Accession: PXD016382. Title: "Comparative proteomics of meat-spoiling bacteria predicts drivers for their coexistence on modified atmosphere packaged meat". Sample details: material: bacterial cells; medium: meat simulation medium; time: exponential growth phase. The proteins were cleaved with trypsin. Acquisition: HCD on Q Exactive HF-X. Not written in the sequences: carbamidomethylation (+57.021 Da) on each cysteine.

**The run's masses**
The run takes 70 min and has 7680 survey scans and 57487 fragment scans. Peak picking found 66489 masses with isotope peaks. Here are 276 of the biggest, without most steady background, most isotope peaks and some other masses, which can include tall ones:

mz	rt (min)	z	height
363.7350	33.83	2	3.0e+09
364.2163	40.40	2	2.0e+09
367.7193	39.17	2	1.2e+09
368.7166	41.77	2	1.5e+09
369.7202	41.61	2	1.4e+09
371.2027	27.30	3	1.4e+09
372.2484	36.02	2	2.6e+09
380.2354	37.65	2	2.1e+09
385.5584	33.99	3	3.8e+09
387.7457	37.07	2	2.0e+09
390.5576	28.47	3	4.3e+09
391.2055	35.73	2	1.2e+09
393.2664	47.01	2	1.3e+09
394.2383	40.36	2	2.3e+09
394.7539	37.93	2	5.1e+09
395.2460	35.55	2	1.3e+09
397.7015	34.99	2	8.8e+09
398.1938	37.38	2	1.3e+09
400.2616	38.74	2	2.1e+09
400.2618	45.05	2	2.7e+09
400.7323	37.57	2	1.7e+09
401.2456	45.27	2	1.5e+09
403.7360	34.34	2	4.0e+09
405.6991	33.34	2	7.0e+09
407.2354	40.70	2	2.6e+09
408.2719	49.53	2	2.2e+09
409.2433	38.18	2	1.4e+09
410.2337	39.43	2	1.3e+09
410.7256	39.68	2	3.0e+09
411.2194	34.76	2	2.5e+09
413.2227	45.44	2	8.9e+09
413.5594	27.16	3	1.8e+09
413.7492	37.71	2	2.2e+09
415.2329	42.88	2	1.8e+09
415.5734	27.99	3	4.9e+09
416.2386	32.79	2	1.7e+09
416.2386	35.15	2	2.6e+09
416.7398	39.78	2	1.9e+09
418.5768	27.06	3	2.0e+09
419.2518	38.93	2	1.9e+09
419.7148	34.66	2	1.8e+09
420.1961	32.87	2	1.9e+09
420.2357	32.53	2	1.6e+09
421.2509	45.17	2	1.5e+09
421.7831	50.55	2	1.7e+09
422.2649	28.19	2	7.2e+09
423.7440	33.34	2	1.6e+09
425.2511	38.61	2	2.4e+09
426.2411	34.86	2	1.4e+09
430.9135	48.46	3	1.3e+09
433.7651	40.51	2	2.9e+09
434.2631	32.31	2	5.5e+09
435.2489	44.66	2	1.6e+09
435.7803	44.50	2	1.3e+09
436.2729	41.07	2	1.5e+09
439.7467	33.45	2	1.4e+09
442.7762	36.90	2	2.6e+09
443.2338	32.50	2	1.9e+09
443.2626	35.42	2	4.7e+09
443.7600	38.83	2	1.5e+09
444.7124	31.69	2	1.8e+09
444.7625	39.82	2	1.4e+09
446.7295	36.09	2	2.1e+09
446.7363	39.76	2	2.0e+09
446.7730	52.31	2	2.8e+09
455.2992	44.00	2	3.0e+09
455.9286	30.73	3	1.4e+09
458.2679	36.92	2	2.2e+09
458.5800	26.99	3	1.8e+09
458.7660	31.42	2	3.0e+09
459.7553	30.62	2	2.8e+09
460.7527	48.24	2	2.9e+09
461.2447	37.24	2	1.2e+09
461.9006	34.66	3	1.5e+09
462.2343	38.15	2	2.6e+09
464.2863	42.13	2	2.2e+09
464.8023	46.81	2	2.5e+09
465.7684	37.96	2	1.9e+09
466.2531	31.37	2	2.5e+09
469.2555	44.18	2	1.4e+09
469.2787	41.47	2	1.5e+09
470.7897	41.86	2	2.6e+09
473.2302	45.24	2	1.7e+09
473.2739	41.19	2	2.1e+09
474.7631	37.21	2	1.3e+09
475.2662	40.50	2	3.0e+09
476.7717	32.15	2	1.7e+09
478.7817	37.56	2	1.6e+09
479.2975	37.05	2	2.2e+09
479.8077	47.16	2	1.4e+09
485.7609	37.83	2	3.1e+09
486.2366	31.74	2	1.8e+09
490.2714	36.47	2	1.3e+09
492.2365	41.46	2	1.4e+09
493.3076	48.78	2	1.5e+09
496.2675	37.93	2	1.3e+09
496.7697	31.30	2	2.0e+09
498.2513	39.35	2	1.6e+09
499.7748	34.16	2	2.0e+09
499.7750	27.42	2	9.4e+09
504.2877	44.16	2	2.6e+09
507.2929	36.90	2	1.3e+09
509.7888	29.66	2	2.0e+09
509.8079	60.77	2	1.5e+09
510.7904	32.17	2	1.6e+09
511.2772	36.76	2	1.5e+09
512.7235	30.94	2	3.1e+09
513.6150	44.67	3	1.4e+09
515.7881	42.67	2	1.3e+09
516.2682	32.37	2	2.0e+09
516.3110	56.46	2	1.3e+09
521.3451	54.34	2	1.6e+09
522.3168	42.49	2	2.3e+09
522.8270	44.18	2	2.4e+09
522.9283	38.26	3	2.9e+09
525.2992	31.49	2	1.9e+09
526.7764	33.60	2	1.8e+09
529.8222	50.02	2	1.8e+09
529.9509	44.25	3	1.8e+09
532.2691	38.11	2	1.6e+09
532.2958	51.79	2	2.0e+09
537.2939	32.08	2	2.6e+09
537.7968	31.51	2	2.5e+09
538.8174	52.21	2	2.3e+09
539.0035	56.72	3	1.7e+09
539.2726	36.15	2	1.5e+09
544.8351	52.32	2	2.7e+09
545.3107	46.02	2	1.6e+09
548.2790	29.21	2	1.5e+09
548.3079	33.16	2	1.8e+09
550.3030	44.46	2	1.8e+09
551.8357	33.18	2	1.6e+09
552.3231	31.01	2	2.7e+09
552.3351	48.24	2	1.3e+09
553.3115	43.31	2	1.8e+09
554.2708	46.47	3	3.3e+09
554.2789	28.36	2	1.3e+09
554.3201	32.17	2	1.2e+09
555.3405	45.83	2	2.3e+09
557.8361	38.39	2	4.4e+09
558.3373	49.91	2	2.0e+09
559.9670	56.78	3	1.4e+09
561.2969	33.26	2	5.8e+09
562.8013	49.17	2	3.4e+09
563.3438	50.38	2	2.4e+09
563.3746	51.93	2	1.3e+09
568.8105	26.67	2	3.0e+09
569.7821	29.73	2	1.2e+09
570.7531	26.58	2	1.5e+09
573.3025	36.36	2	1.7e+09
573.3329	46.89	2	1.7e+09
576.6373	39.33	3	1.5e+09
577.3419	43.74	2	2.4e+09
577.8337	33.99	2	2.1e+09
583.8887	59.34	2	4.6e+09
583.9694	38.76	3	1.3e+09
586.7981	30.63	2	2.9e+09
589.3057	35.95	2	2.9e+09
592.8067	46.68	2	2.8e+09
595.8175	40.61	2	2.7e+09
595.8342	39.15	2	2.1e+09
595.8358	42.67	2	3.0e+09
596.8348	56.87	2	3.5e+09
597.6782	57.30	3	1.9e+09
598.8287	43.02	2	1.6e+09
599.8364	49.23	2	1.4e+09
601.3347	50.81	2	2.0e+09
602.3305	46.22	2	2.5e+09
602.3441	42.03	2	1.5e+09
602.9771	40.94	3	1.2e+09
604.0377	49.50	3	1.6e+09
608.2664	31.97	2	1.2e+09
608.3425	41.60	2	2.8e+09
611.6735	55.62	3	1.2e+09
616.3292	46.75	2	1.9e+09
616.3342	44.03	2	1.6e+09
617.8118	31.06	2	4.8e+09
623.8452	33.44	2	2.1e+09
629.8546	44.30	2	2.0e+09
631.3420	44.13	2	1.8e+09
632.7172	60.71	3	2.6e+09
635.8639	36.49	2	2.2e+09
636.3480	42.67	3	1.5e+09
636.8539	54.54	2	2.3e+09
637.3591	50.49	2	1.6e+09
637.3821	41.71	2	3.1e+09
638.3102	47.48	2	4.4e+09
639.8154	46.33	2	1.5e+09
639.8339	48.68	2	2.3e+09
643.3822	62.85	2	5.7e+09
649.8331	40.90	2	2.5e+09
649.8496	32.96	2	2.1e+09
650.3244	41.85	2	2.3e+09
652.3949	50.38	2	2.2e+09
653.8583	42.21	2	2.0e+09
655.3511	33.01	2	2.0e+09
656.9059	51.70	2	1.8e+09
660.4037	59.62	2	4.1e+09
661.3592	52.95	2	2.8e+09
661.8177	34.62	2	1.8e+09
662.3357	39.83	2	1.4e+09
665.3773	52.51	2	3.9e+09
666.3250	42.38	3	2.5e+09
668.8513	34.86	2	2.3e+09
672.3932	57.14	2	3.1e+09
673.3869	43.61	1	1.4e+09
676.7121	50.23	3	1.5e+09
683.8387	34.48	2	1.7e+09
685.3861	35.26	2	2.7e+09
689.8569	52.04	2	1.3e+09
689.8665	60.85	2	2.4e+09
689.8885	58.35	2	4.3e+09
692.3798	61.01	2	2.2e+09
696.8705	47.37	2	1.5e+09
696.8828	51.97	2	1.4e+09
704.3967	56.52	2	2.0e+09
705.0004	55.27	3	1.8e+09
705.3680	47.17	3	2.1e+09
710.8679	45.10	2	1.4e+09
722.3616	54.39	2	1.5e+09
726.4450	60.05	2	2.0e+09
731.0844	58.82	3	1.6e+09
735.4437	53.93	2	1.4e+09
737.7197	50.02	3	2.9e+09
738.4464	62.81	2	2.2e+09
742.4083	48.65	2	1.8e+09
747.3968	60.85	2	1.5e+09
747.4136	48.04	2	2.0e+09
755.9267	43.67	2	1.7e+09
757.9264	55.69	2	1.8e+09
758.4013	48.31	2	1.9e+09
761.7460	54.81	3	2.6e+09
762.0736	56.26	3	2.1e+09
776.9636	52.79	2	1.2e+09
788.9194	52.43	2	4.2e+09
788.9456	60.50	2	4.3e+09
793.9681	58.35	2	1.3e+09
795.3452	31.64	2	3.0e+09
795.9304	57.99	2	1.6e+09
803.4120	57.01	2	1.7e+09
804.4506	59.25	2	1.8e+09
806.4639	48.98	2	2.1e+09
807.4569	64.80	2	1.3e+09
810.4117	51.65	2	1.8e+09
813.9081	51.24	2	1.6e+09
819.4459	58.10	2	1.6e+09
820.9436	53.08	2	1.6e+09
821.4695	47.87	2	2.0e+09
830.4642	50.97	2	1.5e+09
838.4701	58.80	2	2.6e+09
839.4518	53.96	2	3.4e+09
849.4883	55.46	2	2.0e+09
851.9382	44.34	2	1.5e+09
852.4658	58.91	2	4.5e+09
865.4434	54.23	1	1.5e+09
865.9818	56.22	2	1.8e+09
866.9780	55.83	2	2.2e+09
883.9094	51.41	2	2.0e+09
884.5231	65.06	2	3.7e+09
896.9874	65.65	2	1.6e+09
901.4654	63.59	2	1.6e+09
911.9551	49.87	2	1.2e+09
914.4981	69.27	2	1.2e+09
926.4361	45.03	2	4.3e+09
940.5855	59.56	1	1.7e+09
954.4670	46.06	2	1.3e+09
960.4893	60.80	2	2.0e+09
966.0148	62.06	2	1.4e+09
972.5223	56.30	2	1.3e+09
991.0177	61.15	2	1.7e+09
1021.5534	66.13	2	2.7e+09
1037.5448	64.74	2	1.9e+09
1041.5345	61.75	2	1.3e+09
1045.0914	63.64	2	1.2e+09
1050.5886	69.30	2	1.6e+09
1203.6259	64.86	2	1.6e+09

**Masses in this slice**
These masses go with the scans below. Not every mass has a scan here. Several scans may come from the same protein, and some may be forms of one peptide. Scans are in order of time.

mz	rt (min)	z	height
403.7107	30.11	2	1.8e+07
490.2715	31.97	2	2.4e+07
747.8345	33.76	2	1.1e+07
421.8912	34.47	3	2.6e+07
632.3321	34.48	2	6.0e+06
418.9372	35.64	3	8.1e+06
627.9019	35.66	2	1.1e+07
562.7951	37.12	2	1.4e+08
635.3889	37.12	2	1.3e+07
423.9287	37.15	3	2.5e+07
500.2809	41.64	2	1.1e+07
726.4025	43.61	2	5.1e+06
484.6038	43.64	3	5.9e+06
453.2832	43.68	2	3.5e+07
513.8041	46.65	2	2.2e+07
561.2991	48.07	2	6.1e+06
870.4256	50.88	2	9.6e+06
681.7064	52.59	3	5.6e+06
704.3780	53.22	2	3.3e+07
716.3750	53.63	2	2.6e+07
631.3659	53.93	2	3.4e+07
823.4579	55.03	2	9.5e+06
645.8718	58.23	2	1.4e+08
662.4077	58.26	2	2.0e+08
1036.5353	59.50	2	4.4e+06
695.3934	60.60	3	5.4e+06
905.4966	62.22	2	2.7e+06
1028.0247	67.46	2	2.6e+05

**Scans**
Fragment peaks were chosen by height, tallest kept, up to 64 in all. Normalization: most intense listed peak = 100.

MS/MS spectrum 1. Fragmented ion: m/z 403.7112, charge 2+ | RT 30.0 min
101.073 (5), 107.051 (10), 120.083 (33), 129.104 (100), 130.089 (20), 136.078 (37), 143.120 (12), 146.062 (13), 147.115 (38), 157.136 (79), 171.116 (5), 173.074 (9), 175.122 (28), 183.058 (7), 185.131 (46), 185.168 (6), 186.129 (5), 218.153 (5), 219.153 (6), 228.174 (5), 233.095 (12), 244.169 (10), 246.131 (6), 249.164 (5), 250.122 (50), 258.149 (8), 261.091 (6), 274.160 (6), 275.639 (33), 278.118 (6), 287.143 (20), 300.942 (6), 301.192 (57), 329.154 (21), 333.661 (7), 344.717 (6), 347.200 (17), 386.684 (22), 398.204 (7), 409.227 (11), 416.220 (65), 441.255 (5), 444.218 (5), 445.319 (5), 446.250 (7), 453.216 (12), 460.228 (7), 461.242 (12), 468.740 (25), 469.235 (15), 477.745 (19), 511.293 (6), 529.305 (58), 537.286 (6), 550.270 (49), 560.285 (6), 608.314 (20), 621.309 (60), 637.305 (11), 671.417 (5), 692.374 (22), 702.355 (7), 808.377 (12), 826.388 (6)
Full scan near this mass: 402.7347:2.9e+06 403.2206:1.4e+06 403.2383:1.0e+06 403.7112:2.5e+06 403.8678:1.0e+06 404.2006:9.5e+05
Fragment matches:
m/z 147.115: y1
m/z 244.169: y2
m/z 301.192: y3
m/z 416.220: y4
m/z 529.305: y5
m/z 692.374: y6
m/z 278.118: b2
m/z 129.104: y1-H2O
m/z 130.089: y1-NH3
m/z 511.293: y5-H2O
m/z 261.091: b2-NH3
m/z 250.122: a2
m/z 136.078: immonium Y
Best candidate: NYIDGPK (prob. 99%)

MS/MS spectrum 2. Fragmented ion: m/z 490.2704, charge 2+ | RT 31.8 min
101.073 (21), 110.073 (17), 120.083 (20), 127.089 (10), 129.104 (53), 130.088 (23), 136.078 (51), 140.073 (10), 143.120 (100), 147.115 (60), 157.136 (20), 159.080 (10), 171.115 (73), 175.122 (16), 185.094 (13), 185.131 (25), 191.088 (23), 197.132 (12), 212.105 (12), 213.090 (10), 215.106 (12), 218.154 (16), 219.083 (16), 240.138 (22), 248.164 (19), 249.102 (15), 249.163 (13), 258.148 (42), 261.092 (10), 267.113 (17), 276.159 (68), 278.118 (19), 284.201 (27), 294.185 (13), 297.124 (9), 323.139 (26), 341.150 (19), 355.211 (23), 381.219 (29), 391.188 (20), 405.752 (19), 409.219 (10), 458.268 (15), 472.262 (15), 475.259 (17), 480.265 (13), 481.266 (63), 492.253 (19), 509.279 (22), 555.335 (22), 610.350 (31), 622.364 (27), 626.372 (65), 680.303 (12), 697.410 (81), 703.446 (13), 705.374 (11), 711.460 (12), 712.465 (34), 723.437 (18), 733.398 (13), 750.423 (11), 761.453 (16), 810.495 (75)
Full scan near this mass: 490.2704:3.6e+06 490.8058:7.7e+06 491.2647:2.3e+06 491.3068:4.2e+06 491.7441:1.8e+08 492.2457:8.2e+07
Fragment matches:
m/z 147.115: y1
m/z 294.185: y2
m/z 381.219: y3
m/z 509.279: y4
m/z 622.364: y5
m/z 750.423: y6
m/z 129.104: y1-H2O
m/z 130.088: y1-NH3
m/z 492.253: y4-NH3
m/z 733.398: y6-NH3
m/z 212.105: b2-H2O
m/z 213.090: b2-NH3
m/z 341.150: b3-NH3
m/z 101.073: a1
m/z 481.266: precursor-H2O²⁺
m/z 120.083: immonium F
Best candidate: QTQIQSFK (prob. 99%)
Likely co-fragmented peptide: AVLAASIHAK [z=2] - b2 171.115, y2 218.154, b3 284.201, y5 555.335, y6 626.372, y7 697.410, y8 810.495

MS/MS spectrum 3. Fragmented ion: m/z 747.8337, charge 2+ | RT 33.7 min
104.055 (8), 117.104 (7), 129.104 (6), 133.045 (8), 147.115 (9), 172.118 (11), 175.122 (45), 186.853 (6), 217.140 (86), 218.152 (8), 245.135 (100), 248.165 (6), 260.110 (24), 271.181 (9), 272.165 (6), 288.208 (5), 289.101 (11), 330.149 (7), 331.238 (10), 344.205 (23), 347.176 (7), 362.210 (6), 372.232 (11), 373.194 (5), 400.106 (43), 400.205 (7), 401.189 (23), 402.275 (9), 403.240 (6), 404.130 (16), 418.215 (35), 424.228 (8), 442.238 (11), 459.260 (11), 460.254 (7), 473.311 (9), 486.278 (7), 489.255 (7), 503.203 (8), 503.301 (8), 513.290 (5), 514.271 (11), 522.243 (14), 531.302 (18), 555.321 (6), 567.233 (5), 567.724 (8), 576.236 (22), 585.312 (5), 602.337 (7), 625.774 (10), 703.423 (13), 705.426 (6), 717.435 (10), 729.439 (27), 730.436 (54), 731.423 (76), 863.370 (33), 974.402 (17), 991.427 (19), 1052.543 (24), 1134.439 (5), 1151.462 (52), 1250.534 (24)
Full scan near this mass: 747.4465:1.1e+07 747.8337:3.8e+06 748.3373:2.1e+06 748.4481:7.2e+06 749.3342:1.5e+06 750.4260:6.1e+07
Fragment matches:
m/z 147.115: y1
m/z 248.165: y2
m/z 362.210: y3
m/z 522.243: y4
m/z 863.370: y7
m/z 991.427: y8
m/z 1151.462: y9
m/z 576.236: y9²⁺
m/z 1250.534: y10
m/z 625.774: y10²⁺
m/z 245.135: b2
m/z 344.205: b3
m/z 129.104: y1-H2O
m/z 974.402: y8-NH3
m/z 1134.439: y9-NH3
m/z 567.233: y9-H2O²⁺
m/z 567.724: y9-NH3²⁺
m/z 217.140: a2
m/z 373.194: internal LVC
m/z 404.130: internal CQD
m/z 503.203: internal VCQD
m/z 104.055: immonium M
m/z 133.045: immonium C(cam)
Best candidate: MLVCQDPECNTK (prob. 99%)

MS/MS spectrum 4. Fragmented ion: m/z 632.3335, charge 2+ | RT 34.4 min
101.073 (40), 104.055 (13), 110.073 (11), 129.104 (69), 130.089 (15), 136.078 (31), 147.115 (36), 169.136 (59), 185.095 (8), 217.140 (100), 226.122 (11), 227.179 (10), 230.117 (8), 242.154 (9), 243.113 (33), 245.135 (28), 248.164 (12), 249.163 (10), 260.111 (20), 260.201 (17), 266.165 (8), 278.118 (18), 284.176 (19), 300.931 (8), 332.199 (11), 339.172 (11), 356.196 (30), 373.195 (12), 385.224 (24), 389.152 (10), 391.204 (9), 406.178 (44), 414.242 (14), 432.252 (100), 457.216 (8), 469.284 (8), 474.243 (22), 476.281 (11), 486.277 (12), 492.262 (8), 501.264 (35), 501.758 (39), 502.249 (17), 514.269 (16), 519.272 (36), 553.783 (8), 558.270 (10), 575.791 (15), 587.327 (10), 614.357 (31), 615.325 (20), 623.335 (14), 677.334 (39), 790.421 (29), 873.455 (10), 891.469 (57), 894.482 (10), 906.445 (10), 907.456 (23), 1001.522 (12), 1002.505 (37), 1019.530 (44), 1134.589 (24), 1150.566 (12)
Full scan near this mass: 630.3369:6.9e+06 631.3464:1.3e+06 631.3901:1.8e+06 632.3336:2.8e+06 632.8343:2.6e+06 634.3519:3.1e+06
Fragment matches:
m/z 147.115: y1
m/z 284.176: y2
m/z 385.224: y3
m/z 514.269: y4
m/z 677.334: y5
m/z 339.172: y5²⁺
m/z 790.421: y6
m/z 891.469: y7
m/z 1019.530: y8
m/z 1150.566: y9
m/z 575.791: y9²⁺
m/z 245.135: b2
m/z 373.195: b3
m/z 474.243: b4
m/z 587.327: b5
m/z 129.104: y1-H2O
m/z 130.089: y1-NH3
m/z 266.165: y2-H2O
m/z 873.455: y7-H2O
m/z 1001.522: y8-H2O
m/z 1002.505: y8-NH3
m/z 501.264: y8-H2O²⁺
m/z 501.758: y8-NH3²⁺
m/z 457.216: b4-NH3
m/z 217.140: a2
m/z 230.117: internal QT
m/z 260.111: internal MQ
m/z 101.073: immonium Q
m/z 104.055: immonium M
m/z 110.073: immonium H
m/z 136.078: immonium Y
Best candidate: IMQTLYETHK (prob. 99%)

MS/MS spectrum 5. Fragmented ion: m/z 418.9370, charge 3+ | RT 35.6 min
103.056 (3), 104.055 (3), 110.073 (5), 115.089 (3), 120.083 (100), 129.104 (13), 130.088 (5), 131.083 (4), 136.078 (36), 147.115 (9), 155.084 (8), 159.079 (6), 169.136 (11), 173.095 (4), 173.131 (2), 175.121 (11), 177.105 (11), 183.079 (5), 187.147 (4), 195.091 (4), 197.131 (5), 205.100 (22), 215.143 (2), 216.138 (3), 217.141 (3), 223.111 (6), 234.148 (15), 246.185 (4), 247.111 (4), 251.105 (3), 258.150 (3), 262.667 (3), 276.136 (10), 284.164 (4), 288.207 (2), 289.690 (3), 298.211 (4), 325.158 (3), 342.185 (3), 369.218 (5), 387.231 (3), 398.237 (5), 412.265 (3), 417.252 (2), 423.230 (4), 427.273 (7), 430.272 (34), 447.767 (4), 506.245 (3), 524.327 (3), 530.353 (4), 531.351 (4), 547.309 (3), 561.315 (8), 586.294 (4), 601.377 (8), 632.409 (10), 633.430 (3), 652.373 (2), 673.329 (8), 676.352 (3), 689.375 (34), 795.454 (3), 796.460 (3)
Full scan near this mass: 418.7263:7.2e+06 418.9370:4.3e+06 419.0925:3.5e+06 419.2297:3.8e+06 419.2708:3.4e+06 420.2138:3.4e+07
Fragment matches:
m/z 147.115: y1
m/z 246.185: y2
m/z 632.409: y6
m/z 427.273: b4
m/z 524.327: b5
m/z 262.667: b5²⁺
m/z 129.104: y1-H2O
m/z 130.088: y1-NH3
Best candidate: LKGQPVTITAVK (prob. 90%)

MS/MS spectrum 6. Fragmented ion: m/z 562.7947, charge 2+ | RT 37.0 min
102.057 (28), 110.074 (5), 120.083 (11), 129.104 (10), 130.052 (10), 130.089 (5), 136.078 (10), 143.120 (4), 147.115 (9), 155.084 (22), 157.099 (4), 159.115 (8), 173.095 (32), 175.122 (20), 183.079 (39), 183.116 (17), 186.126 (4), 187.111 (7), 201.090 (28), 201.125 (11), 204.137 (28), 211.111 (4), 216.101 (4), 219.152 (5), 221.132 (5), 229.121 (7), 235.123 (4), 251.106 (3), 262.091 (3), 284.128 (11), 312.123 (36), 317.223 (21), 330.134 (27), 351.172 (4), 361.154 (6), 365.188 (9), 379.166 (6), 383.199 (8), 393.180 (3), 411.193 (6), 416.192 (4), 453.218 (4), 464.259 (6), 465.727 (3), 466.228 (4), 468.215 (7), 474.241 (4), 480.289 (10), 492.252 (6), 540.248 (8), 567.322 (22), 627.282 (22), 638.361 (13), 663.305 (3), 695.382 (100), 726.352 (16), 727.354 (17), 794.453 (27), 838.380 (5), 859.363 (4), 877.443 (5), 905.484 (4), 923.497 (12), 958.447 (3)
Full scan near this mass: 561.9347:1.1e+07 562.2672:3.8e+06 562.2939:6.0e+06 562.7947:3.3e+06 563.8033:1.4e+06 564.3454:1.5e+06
Fragment matches: no ion series assigned
Best candidate: none found

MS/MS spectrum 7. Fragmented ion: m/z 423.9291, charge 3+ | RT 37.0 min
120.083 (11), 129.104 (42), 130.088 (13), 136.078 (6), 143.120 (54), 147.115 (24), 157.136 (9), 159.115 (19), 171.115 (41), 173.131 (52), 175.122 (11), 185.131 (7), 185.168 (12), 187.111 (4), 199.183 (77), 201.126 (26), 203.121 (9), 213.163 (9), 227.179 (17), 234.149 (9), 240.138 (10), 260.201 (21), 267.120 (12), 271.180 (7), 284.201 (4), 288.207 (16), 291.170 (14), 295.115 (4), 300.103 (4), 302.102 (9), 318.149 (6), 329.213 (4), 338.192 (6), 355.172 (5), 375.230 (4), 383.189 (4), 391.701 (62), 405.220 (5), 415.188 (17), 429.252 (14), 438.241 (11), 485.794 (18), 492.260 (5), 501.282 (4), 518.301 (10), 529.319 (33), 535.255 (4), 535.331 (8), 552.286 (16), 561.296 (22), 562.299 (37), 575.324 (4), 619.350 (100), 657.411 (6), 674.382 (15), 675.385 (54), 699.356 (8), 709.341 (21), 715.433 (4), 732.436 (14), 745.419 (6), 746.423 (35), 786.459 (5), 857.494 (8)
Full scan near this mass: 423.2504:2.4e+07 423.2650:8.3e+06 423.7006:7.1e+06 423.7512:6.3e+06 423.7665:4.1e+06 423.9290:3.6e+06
Fragment matches:
m/z 175.122: y1
m/z 529.319: y5
m/z 657.411: y6
m/z 329.213: y6²⁺
m/z 786.459: y7
m/z 857.494: y8
m/z 429.252: y8²⁺
m/z 485.794: y9²⁺
m/z 535.331: y10²⁺
m/z 201.126: b2
m/z 173.131: a2
Best candidate: SLVLAEKPSVAR (prob. 99%)
Likely co-fragmented peptide: M(ox)FNFGSK [z=2] - y1 147.115, y2 234.149, y3 291.170, b2 295.115, y4 438.241, y5 552.286, y6 699.356

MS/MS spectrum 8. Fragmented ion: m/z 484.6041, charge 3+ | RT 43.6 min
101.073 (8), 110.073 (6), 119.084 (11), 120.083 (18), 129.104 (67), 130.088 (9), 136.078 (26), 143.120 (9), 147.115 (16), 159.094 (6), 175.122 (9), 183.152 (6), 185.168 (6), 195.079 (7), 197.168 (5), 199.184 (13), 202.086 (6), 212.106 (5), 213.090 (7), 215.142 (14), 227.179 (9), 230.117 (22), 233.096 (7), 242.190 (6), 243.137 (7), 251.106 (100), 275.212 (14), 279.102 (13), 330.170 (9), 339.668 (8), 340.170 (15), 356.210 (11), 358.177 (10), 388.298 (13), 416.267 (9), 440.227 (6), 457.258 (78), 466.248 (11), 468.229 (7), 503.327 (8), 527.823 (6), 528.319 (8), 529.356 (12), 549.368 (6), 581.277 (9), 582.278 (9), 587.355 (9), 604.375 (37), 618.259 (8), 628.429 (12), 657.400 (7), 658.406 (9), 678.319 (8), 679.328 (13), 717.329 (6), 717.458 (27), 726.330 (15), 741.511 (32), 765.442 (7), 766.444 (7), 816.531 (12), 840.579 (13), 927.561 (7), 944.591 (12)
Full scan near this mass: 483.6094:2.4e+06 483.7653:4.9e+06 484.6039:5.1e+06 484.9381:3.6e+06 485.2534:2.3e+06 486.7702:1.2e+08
Fragment matches:
m/z 147.115: y1
m/z 275.212: y2
m/z 388.298: y3
m/z 503.327: y4
m/z 604.375: y5
m/z 717.458: y6
m/z 816.531: y7
m/z 944.591: y8
m/z 587.355: y10²⁺
m/z 279.102: b2
m/z 129.104: y1-H2O
m/z 130.088: y1-NH3
m/z 927.561: y8-NH3
m/z 527.823: y9-H2O²⁺
m/z 528.319: y9-NH3²⁺
m/z 618.259: b5-H2O
m/z 717.329: b6-H2O
m/z 251.106: a2
m/z 330.170: internal ITD
m/z 358.177: internal TQQ
m/z 101.073: immonium Q
m/z 136.078: immonium Y
Best candidate: DYTQQVITDIKK (prob. 99%)

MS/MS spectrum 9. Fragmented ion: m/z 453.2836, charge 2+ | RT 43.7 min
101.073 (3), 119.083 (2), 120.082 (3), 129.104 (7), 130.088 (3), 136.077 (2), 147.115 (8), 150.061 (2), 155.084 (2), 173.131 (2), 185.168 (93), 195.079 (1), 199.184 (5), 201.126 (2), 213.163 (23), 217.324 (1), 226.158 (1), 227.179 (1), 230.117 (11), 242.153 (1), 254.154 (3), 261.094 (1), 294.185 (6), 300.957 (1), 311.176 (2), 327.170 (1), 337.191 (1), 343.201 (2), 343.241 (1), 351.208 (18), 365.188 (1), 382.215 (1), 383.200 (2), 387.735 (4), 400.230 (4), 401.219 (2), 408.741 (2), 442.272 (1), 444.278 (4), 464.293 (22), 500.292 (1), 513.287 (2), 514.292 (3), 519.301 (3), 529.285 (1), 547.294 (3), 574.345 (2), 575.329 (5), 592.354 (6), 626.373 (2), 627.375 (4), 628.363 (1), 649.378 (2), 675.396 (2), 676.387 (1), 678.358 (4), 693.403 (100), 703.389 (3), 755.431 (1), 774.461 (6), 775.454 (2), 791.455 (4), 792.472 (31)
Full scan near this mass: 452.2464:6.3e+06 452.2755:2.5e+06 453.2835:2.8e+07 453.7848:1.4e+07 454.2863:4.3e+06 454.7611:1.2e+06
Fragment matches:
m/z 147.115: y1
m/z 294.185: y2
m/z 351.208: y3
m/z 464.293: y4
m/z 592.354: y5
m/z 693.403: y6
m/z 792.472: y7
m/z 213.163: b2
m/z 442.272: b4
m/z 129.104: y1-H2O
m/z 130.088: y1-NH3
m/z 575.329: y5-NH3
m/z 675.396: y6-H2O
m/z 774.461: y7-H2O
m/z 387.735: y7-H2O²⁺
m/z 185.168: a2
m/z 444.278: precursor-H2O²⁺
m/z 173.131: internal VT-CO
m/z 201.126: internal VT
m/z 230.117: internal TQ
m/z 242.153: internal QL
m/z 343.201: internal TQL
m/z 101.073: immonium Q
m/z 120.082: immonium F
Best candidate: IVTQLGFK (prob. 99%)

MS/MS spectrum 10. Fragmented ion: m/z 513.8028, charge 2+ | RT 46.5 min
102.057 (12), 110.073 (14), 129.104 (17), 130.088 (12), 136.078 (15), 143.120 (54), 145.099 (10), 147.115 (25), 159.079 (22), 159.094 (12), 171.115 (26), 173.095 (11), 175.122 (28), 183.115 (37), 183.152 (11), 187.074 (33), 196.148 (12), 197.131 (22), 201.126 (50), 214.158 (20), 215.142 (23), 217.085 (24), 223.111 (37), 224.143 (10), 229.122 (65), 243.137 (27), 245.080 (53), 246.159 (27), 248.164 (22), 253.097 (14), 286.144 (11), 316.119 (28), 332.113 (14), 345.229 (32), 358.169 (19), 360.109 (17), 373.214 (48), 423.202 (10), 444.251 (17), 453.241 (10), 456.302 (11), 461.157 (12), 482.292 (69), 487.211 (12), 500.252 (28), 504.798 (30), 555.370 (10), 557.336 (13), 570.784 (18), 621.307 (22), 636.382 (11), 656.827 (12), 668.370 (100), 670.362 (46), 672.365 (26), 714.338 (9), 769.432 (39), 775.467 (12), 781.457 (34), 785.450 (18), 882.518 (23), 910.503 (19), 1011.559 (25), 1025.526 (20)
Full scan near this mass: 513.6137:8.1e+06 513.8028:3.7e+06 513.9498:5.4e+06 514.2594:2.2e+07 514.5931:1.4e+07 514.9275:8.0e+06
Fragment matches:
m/z 147.115: y1
m/z 373.214: y3
m/z 444.251: y4
m/z 557.336: y5
m/z 672.365: y6
m/z 785.450: y7
m/z 129.104: y1-H2O
m/z 130.088: y1-NH3
m/z 224.143: b2-H2O
m/z 453.241: b4-NH3
m/z 636.382: b6-H2O
m/z 214.158: a2
m/z 504.798: precursor-H2O²⁺
m/z 102.057: immonium E
Best candidate: QLLDLAPEK (prob. 99%)
Likely co-fragmented peptide: VADEIEIVGIHDTK [z=3] - b2 171.115, y2 248.164, b3 286.144, y4 500.252, y6 670.362, y7 769.432, y8 882.518, y9 1011.559

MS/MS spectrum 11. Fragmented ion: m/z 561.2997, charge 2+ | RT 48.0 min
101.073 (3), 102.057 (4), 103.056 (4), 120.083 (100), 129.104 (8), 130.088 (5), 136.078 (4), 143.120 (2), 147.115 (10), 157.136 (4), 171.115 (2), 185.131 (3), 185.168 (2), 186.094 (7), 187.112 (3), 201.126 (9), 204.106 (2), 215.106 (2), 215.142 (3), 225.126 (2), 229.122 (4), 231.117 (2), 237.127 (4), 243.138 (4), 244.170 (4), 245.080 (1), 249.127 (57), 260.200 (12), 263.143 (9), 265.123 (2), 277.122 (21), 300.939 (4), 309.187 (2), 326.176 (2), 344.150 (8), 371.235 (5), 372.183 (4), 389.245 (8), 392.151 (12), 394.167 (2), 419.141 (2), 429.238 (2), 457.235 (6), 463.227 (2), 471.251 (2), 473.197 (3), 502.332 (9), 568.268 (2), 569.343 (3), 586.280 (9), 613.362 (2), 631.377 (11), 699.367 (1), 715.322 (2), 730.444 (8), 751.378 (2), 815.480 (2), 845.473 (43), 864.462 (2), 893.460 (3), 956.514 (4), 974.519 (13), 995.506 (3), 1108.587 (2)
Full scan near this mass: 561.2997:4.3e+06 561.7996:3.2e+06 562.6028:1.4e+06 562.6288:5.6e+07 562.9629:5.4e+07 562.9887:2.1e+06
Fragment matches:
m/z 147.115: y1
m/z 260.200: y2
m/z 389.245: y3
m/z 502.332: y4
m/z 631.377: y5
m/z 730.444: y6
m/z 845.473: y7
m/z 974.519: y8
m/z 277.122: b2
m/z 392.151: b3
m/z 129.104: y1-H2O
m/z 130.088: y1-NH3
m/z 371.235: y3-H2O
m/z 613.362: y5-H2O
m/z 956.514: y8-H2O
m/z 249.127: a2
m/z 187.112: internal DV-CO
m/z 201.126: internal VE-CO
m/z 215.106: internal DV
m/z 215.142: internal EI-CO
m/z 225.126: internal EI-H2O
m/z 229.122: internal VE
m/z 243.138: internal EI
m/z 245.080: internal ED
m/z 344.150: internal EDV
m/z 372.183: internal EIE
m/z 457.235: internal DVEI
m/z 471.251: internal VEIE
m/z 473.197: internal EDVE
m/z 102.057: immonium E
m/z 120.083: immonium F
Best candidate: FEDVEIEIK (prob. 99%)

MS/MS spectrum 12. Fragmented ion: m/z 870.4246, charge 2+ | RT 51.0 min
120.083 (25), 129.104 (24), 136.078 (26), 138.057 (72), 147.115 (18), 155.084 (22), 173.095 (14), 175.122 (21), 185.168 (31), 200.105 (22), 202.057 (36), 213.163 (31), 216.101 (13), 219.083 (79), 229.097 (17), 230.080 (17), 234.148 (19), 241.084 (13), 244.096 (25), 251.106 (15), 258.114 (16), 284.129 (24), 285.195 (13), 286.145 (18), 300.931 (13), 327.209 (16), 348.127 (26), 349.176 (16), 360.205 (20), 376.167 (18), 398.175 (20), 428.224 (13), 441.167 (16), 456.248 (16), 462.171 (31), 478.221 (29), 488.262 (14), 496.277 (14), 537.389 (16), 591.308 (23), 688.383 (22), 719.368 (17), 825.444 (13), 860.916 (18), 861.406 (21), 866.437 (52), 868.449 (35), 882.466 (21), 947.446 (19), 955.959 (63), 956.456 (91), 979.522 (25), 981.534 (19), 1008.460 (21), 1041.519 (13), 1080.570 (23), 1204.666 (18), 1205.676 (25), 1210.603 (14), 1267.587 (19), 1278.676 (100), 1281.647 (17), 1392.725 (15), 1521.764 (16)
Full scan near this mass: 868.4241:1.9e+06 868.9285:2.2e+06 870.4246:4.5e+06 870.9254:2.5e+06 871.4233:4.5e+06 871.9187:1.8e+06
Fragment matches:
m/z 147.115: y1
m/z 234.148: y2
m/z 349.176: y3
m/z 478.221: y4
m/z 591.308: y5
m/z 719.368: y6
m/z 866.437: y7
m/z 979.522: y8
m/z 1080.570: y9
m/z 1278.676: y11
m/z 1392.725: y12
m/z 1521.764: y13
m/z 219.083: b2
m/z 348.127: b3
m/z 462.171: b4
m/z 129.104: y1-H2O
m/z 155.084: b2-CH4SO
m/z 284.129: b3-CH4SO
m/z 398.175: b4-CH4SO
m/z 120.083: immonium F
Best candidate: AM(ox)ENPTTIFQIEDSK (prob. 99%)

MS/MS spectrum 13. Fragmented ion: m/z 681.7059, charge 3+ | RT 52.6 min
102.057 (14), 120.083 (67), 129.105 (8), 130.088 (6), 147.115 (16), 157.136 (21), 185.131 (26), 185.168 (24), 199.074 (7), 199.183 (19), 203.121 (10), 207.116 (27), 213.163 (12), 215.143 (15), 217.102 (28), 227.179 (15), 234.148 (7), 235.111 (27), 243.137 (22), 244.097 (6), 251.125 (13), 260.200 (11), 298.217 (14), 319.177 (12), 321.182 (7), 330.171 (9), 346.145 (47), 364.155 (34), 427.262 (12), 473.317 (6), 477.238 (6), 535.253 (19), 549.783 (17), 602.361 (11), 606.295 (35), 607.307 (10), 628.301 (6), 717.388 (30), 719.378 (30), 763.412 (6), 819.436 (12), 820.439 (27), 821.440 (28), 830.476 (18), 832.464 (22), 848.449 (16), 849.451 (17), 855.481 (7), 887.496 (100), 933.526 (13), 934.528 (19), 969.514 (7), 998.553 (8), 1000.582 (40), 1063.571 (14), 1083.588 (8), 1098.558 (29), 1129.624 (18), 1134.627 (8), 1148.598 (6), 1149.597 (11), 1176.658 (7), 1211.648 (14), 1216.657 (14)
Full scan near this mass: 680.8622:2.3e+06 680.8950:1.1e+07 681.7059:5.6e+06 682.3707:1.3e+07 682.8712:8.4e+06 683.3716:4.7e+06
Fragment matches:
m/z 319.177: y3
m/z 535.253: y5
m/z 606.295: y6
m/z 719.378: y7
m/z 832.464: y8
m/z 227.179: b2
m/z 969.514: b8
m/z 1098.558: b9
m/z 549.783: b9²⁺
m/z 1211.648: b10
m/z 199.183: a2
m/z 102.057: immonium E
Best candidate: LIERDDINEIIIATDSGR (prob. 90%)
Likely co-fragmented peptide: FSELGLDENVLK [z=2] - y1 147.115, b2 235.111, y2 260.200, b3 364.155, y4 473.317, b4 477.238, y5 602.361, y6 717.388, y7 830.476, y8 887.496, y9 1000.582, y10 1129.624, y11 1216.657

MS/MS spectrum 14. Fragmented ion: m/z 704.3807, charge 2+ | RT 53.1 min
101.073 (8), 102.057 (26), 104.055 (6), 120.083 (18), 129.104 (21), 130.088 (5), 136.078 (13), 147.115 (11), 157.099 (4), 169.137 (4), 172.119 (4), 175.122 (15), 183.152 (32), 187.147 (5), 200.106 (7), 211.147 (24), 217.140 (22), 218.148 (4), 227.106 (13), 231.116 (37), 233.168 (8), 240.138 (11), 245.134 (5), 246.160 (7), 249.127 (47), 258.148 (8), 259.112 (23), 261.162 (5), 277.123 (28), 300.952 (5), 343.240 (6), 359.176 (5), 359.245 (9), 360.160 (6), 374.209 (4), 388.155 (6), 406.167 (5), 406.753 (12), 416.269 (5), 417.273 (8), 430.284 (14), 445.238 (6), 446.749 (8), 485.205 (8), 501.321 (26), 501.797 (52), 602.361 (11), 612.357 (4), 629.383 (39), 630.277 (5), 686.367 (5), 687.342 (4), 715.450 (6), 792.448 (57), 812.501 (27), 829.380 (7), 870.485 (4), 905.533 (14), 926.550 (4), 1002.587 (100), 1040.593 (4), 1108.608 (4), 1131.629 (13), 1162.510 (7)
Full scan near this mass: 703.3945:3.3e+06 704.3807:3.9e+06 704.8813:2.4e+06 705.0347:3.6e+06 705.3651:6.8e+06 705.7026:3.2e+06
Fragment matches:
m/z 175.122: y1
m/z 246.160: y2
m/z 359.245: y3
m/z 430.284: y4
m/z 501.321: y5
m/z 629.383: y6
m/z 792.448: y7
m/z 905.533: y8
m/z 1002.587: y9
m/z 501.797: y9²⁺
m/z 1131.629: y10
m/z 277.123: b2
m/z 406.167: b3
m/z 612.357: y6-NH3
m/z 259.112: b2-H2O
m/z 388.155: b3-H2O
m/z 102.057: a1
m/z 249.127: a2
m/z 183.152: internal PL-CO
m/z 211.147: internal PL
m/z 227.106: internal EP
m/z 101.073: immonium Q
m/z 120.083: immonium F
m/z 136.078: immonium Y
Best candidate: EFEPLYQAALAR (prob. 99%)
Likely co-fragmented peptide: AQKQEDEPFNNPLAEALAK [z=3] - y1 147.115, b2 200.106, y6 602.361, y7 715.450, y8 812.501, b7 829.380, y9 926.550, y10 1040.593

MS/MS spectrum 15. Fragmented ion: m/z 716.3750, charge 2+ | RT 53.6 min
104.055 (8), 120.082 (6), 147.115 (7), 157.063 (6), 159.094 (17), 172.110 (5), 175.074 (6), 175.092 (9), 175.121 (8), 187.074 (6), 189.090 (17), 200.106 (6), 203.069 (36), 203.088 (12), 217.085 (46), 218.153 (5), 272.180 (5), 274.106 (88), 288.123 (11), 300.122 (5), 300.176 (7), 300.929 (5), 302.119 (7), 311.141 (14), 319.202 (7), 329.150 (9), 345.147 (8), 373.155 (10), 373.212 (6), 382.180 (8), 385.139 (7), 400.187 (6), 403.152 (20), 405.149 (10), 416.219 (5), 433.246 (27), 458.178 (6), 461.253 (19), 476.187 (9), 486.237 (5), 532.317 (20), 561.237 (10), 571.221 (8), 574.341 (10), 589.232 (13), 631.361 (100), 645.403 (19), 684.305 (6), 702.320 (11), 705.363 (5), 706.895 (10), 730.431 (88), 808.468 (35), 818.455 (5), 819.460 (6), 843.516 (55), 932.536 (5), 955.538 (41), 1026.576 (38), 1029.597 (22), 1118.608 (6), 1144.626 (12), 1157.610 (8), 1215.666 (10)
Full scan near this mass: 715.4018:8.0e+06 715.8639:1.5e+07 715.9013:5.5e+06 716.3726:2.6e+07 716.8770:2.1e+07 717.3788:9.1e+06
Fragment matches:
m/z 175.121: y1
m/z 461.253: y4
m/z 574.341: y5
m/z 631.361: y6
m/z 730.431: y7
m/z 843.516: y8
m/z 1029.597: y9
m/z 1144.626: y10
m/z 1215.666: y11
m/z 217.085: b2
m/z 288.123: b3
m/z 403.152: b4
m/z 589.232: b5
m/z 702.320: b6
m/z 385.139: b4-H2O
m/z 571.221: b5-H2O
m/z 684.305: b6-H2O
m/z 189.090: a2
m/z 561.237: a5
m/z 187.074: internal AD
m/z 272.180: internal WL-CO
m/z 300.176: internal WL
m/z 302.119: internal DW
m/z 373.155: internal ADW
m/z 159.094: immonium W
Best candidate: SEADWLVGINATR (prob. 99%)

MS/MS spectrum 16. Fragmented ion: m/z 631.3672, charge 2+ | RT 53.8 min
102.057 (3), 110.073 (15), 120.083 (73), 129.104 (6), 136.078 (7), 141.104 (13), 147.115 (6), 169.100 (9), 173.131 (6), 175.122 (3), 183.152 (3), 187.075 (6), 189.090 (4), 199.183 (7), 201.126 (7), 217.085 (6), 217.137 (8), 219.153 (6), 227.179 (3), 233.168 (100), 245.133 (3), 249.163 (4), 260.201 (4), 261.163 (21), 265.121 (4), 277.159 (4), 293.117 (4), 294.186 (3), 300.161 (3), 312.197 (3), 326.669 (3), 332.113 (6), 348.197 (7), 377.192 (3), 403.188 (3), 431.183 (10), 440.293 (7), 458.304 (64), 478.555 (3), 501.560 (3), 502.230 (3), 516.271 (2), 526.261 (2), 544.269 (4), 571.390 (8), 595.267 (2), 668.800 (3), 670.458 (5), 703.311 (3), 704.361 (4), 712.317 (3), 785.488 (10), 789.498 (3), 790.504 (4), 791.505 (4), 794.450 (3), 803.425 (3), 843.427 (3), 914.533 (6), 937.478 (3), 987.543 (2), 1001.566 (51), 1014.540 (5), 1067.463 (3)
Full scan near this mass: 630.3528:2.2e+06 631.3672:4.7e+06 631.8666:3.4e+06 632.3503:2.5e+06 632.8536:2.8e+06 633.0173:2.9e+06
Fragment matches: no ion series assigned
Best candidate: unknown

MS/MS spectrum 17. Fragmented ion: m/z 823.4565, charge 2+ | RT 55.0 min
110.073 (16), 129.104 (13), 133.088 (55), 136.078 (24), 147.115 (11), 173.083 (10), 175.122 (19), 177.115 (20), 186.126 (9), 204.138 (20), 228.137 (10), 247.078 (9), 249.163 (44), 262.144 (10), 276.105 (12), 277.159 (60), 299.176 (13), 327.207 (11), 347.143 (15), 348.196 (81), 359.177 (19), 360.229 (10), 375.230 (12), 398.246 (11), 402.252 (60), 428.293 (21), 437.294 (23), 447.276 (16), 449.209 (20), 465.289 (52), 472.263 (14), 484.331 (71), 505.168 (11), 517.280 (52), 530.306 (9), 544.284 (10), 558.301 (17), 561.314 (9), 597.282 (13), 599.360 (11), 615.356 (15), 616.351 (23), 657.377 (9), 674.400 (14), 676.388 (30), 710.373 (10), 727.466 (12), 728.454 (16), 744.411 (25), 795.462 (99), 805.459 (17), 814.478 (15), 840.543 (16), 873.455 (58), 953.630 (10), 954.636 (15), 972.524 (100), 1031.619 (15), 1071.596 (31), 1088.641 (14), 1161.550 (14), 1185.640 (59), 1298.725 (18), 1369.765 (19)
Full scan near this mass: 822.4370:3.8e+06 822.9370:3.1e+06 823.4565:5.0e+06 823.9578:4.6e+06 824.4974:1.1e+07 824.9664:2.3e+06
Fragment matches:
m/z 175.122: y1
m/z 402.252: y4
m/z 517.280: y5
m/z 616.351: y6
m/z 744.411: y7
m/z 873.455: y8
m/z 972.524: y9
m/z 1071.596: y10
m/z 1185.640: y11
m/z 1298.725: y12
m/z 1369.765: y13
m/z 277.159: b2
m/z 348.196: b3
m/z 674.400: b6
m/z 558.301: b5-NH3
m/z 657.377: b6-NH3
m/z 249.163: a2
m/z 228.137: internal LN
m/z 299.176: internal ALN
m/z 327.207: internal LNV
m/z 398.246: internal ALNV
m/z 136.078: immonium Y
Best candidate: LYALNVVEQVN(deam)GGLR (prob. 99%)

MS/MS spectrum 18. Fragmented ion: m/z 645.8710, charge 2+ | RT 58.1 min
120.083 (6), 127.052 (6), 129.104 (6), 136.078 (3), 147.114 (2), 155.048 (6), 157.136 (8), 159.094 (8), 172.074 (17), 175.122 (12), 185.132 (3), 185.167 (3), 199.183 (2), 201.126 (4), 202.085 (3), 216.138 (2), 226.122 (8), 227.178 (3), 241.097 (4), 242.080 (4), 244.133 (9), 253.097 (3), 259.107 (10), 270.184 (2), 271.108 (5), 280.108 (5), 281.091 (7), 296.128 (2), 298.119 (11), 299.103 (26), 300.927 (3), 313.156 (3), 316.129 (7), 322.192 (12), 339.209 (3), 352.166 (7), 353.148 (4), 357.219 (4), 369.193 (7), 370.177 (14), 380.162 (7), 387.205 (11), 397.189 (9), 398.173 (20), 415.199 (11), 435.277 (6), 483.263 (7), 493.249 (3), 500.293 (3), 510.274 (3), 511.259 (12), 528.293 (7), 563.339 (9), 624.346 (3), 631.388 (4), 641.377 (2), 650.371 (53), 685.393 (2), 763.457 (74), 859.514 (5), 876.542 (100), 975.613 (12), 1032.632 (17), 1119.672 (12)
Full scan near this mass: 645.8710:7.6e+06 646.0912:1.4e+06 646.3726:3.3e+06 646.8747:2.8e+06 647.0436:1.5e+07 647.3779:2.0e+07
Fragment matches:
m/z 175.122: y1
m/z 322.192: y2
m/z 435.277: y3
m/z 563.339: y4
m/z 650.371: y5
m/z 763.457: y6
m/z 876.542: y7
m/z 975.613: y8
m/z 1032.632: y9
m/z 1119.672: y10
m/z 172.074: b2
m/z 259.107: b3
m/z 316.129: b4
m/z 415.199: b5
m/z 859.514: y7-NH3
m/z 155.048: b2-NH3
m/z 241.097: b3-H2O
m/z 242.080: b3-NH3
m/z 298.119: b4-H2O
m/z 299.103: b4-NH3
m/z 397.189: b5-H2O
m/z 398.173: b5-NH3
m/z 510.274: b6-H2O
m/z 511.259: b6-NH3
m/z 624.346: b7-NH3
m/z 387.205: a5
m/z 199.183: internal IL-CO
m/z 201.126: internal LS
m/z 202.085: internal NS
m/z 226.122: internal SGV-H2O
m/z 227.178: internal IL
m/z 244.133: internal SGV
m/z 270.184: internal GVI
m/z 357.219: internal SGVI
m/z 120.083: immonium F
Best candidate: GNSGVILSQLFR (prob. 95%)

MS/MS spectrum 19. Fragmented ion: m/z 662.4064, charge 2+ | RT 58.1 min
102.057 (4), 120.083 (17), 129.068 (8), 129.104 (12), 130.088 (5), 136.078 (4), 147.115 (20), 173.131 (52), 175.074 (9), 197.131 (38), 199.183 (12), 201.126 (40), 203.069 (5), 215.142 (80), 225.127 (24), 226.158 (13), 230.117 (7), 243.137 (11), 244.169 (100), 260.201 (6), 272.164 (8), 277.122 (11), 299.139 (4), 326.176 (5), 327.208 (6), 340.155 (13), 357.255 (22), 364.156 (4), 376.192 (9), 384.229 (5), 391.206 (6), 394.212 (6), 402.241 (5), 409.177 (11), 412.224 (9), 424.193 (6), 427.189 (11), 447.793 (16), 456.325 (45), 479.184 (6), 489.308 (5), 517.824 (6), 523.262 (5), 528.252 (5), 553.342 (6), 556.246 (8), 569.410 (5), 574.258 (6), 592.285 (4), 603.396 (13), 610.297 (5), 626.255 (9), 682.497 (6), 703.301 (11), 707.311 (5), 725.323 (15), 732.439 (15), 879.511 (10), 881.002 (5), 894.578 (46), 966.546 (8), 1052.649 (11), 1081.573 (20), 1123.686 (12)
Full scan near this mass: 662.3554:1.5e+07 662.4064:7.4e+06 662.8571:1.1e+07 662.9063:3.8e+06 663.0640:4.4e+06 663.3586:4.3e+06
Fragment matches:
m/z 147.115: y1
m/z 260.201: y2
m/z 456.325: y4
m/z 569.410: y5
m/z 682.497: y6
m/z 894.578: y8
m/z 447.793: y8²⁺
m/z 1052.649: y10
m/z 1123.686: y11
m/z 201.126: b2
m/z 272.164: b3
m/z 129.104: y1-H2O
m/z 130.088: y1-NH3
m/z 489.308: y9-H2O²⁺
m/z 517.824: y10-H2O²⁺
m/z 553.342: y11-H2O²⁺
m/z 412.224: b5-H2O
m/z 173.131: a2
m/z 244.169: a3
m/z 129.068: internal AG
m/z 197.131: internal PV
m/z 230.117: internal AGT
m/z 326.176: internal PDL
Best candidate: SLAGTPDLLPVLK (prob. 99%)

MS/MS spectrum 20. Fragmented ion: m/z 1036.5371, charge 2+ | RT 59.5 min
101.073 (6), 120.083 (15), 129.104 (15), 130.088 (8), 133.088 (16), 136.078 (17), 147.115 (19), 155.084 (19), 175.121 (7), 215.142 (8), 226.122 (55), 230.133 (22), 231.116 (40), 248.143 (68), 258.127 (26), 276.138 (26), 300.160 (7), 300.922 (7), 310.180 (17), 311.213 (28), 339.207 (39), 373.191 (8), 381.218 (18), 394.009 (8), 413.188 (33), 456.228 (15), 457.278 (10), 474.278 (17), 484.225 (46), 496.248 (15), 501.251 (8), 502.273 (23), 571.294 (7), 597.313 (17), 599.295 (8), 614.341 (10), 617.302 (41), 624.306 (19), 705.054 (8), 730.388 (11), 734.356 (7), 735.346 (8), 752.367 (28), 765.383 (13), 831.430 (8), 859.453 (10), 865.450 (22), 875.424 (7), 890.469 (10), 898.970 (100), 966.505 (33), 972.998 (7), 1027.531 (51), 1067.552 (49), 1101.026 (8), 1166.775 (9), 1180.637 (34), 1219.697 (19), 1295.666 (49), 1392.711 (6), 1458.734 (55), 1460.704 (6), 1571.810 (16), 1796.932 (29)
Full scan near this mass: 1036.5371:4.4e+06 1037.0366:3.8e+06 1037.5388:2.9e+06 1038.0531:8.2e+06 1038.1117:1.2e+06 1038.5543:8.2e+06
Fragment matches:
m/z 147.115: y1
m/z 310.180: y2
m/z 381.218: y3
m/z 496.248: y4
m/z 624.306: y5
m/z 752.367: y6
m/z 865.450: y7
m/z 966.505: y8
m/z 1067.552: y9
m/z 1180.637: y10
m/z 1295.666: y11
m/z 1458.734: y12
m/z 1571.810: y13
m/z 1796.932: y16
m/z 898.970: y16²⁺
m/z 276.138: b2
m/z 373.191: b3
m/z 501.251: b5
m/z 614.341: b6
m/z 129.104: y1-H2O
m/z 130.088: y1-NH3
m/z 734.356: y6-H2O
m/z 735.346: y6-NH3
m/z 258.127: b2-H2O
m/z 413.188: b4-NH3
m/z 484.225: b5-NH3
m/z 597.313: b6-NH3
m/z 101.073: a1
m/z 248.143: a2
m/z 1027.531: precursor-H2O²⁺
m/z 155.084: internal PG
m/z 215.142: internal LT
m/z 226.122: internal PGA
m/z 339.207: internal PGAL
m/z 502.273: internal PGALY
m/z 617.302: internal PGALYD
m/z 120.083: immonium F
m/z 136.078: immonium Y
Best candidate: QFPGALYDLTTLQQDAYK (prob. 99%)

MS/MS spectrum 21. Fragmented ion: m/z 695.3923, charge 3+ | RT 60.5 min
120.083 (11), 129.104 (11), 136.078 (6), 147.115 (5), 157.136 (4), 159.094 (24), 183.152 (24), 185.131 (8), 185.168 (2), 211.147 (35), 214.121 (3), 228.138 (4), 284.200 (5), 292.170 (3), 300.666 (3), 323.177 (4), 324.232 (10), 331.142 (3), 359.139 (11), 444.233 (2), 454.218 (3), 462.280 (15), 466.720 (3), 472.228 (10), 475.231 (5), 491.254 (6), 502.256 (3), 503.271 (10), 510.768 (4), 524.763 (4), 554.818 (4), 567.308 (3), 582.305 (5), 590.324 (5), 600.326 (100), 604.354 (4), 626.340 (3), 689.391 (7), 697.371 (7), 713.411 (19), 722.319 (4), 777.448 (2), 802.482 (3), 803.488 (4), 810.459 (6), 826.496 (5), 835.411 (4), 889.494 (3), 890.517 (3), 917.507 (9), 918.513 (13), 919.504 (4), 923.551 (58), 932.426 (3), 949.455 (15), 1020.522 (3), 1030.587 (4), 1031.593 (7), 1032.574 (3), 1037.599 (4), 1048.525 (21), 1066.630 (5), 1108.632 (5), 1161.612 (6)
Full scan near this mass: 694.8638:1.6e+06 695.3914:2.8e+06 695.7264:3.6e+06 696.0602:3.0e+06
Fragment matches:
m/z 147.115: y1
m/z 503.271: y4
m/z 600.326: y5
m/z 300.666: y5²⁺
m/z 713.411: y6
m/z 826.496: y7
m/z 923.551: y8
m/z 462.280: y8²⁺
m/z 292.170: b2
m/z 722.319: b5
m/z 835.411: b6
m/z 949.455: b7
m/z 475.231: b7²⁺
m/z 1048.525: b8
m/z 524.763: b8²⁺
m/z 1161.612: b9
m/z 129.104: y1-H2O
m/z 932.426: b7-NH3
m/z 466.720: b7-NH3²⁺
m/z 1020.522: a8
m/z 689.391: precursor-H2O³⁺
m/z 183.152: internal LP-CO
m/z 211.147: internal LP
m/z 214.121: internal NV
m/z 228.138: internal LN
m/z 323.177: internal PPQ
m/z 324.232: internal LPI
m/z 444.233: internal KEW
m/z 454.218: internal PPQM
m/z 136.078: immonium Y
m/z 159.094: immonium W
Best candidate: YKEWDLNVLPIIPPQMK (prob. 99%)

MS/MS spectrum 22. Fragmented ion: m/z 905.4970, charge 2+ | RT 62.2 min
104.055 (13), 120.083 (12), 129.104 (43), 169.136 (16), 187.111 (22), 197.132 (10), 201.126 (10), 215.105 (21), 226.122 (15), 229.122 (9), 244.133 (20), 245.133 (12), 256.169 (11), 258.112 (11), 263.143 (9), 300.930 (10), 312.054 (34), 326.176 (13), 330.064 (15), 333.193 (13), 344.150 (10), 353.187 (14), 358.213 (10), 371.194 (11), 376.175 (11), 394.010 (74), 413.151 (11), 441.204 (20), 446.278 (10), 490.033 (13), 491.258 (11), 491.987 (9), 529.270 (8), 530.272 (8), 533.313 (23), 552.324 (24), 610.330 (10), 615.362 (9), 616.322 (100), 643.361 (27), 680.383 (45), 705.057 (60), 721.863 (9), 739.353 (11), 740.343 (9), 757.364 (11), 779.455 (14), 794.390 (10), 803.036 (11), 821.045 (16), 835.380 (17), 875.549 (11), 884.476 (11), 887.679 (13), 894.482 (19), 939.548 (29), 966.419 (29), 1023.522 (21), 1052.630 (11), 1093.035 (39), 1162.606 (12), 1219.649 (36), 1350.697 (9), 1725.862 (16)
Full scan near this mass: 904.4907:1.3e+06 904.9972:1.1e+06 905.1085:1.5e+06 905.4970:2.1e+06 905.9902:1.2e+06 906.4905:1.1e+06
Fragment matches: no ion series assigned
Best candidate: unassigned

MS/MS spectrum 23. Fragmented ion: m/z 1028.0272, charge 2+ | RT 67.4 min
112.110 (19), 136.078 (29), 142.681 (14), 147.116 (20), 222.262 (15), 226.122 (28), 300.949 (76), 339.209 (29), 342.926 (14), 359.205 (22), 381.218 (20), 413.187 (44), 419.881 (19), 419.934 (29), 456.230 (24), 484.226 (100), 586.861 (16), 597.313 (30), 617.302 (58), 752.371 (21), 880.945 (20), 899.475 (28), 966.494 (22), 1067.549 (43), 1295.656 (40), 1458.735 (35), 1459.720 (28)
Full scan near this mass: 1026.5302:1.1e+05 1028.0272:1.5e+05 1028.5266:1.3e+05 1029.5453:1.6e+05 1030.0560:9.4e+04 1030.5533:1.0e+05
Against scan 20, the neutral mass is about 17.02 Da lighter. The peaks in common include scan 20's y1, y3, y6, y8, y9, y11 and y12. Shifted by that mass: that scan's b5 to 484.226, b6 to 597.313.
Fragment matches:
m/z 147.116: y1
m/z 381.218: y3
m/z 752.371: y6
m/z 966.494: y8
m/z 1067.549: y9
m/z 1295.656: y11
m/z 1458.735: y12
m/z 413.187: b4
m/z 484.226: b5
m/z 597.313: b6
m/z 456.230: a5
m/z 226.122: internal PGA
m/z 339.209: internal PGAL
m/z 617.302: internal PGALYD
m/z 136.078: immonium Y
Best candidate: (pyro)-QFPGALYDLTTLQQDAYK (prob. 99%)

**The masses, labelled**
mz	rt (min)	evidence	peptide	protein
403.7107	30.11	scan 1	NYIDGPK	topB
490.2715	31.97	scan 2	QTQIQSFK	topB
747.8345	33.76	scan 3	MLVCQDPECNTK	topB
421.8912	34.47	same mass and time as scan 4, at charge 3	IMQTLYETHK	topB
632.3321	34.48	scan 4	IMQTLYETHK	topB
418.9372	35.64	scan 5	LKGQPVTITAVK	topB
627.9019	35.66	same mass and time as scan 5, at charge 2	LKGQPVTITAVK	topB
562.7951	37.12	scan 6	not assigned	-
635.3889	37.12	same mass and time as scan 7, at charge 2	SLVLAEKPSVAR	topB
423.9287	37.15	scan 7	SLVLAEKPSVAR	topB
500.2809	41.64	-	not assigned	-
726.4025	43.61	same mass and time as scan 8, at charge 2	DYTQQVITDIKK	topB
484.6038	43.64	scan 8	DYTQQVITDIKK	topB
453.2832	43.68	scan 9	IVTQLGFK	topB
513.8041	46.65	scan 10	QLLDLAPEK	topB
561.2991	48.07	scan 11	FEDVEIEIK	yloV
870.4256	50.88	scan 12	AM(ox)ENPTTIFQIEDSK	topB
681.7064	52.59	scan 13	LIERDDINEIIIATDSGR	topB
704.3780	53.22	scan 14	EFEPLYQAALAR	topB
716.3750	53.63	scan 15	SEADWLVGINATR	topB
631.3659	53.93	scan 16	not assigned	-
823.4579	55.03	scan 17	LYALNVVEQVN(deam)GGLR	topB
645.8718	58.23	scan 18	GNSGVILSQLFR	yloV
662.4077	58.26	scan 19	SLAGTPDLLPVLK	yloV
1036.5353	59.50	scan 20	QFPGALYDLTTLQQDAYK	topB
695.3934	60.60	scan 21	YKEWDLNVLPIIPPQMK	topB
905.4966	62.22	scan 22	not assigned	-
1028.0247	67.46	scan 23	(pyro)-QFPGALYDLTTLQQDAYK	topB

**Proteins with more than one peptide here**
- Scans 1, 2, 3, 4, 5, 7, 8, 9, 10, 12, 13, 14, 15, 17, 20, 21 and 23: 16 peptides of DNA topoisomerase 3 (topB, A0A1D2K9H7). These scans cover residues 3-14, 28-34, 57-73, 90-107, 152-176, 203-210, 250-261, 267-284, 296-305, 424-431, 477-491, 515-529, 536-544, 577-588 and 620-631 of its 721 residues.
- Scans 11, 18 and 19: 3 peptides of Putative enzyme structurally related to dihydroxyacetone/glyceraldehyde kinase (yloV, A0A2X0SGJ7). These scans cover residues 82-93, 169-181 and 529-537 of its 551 residues.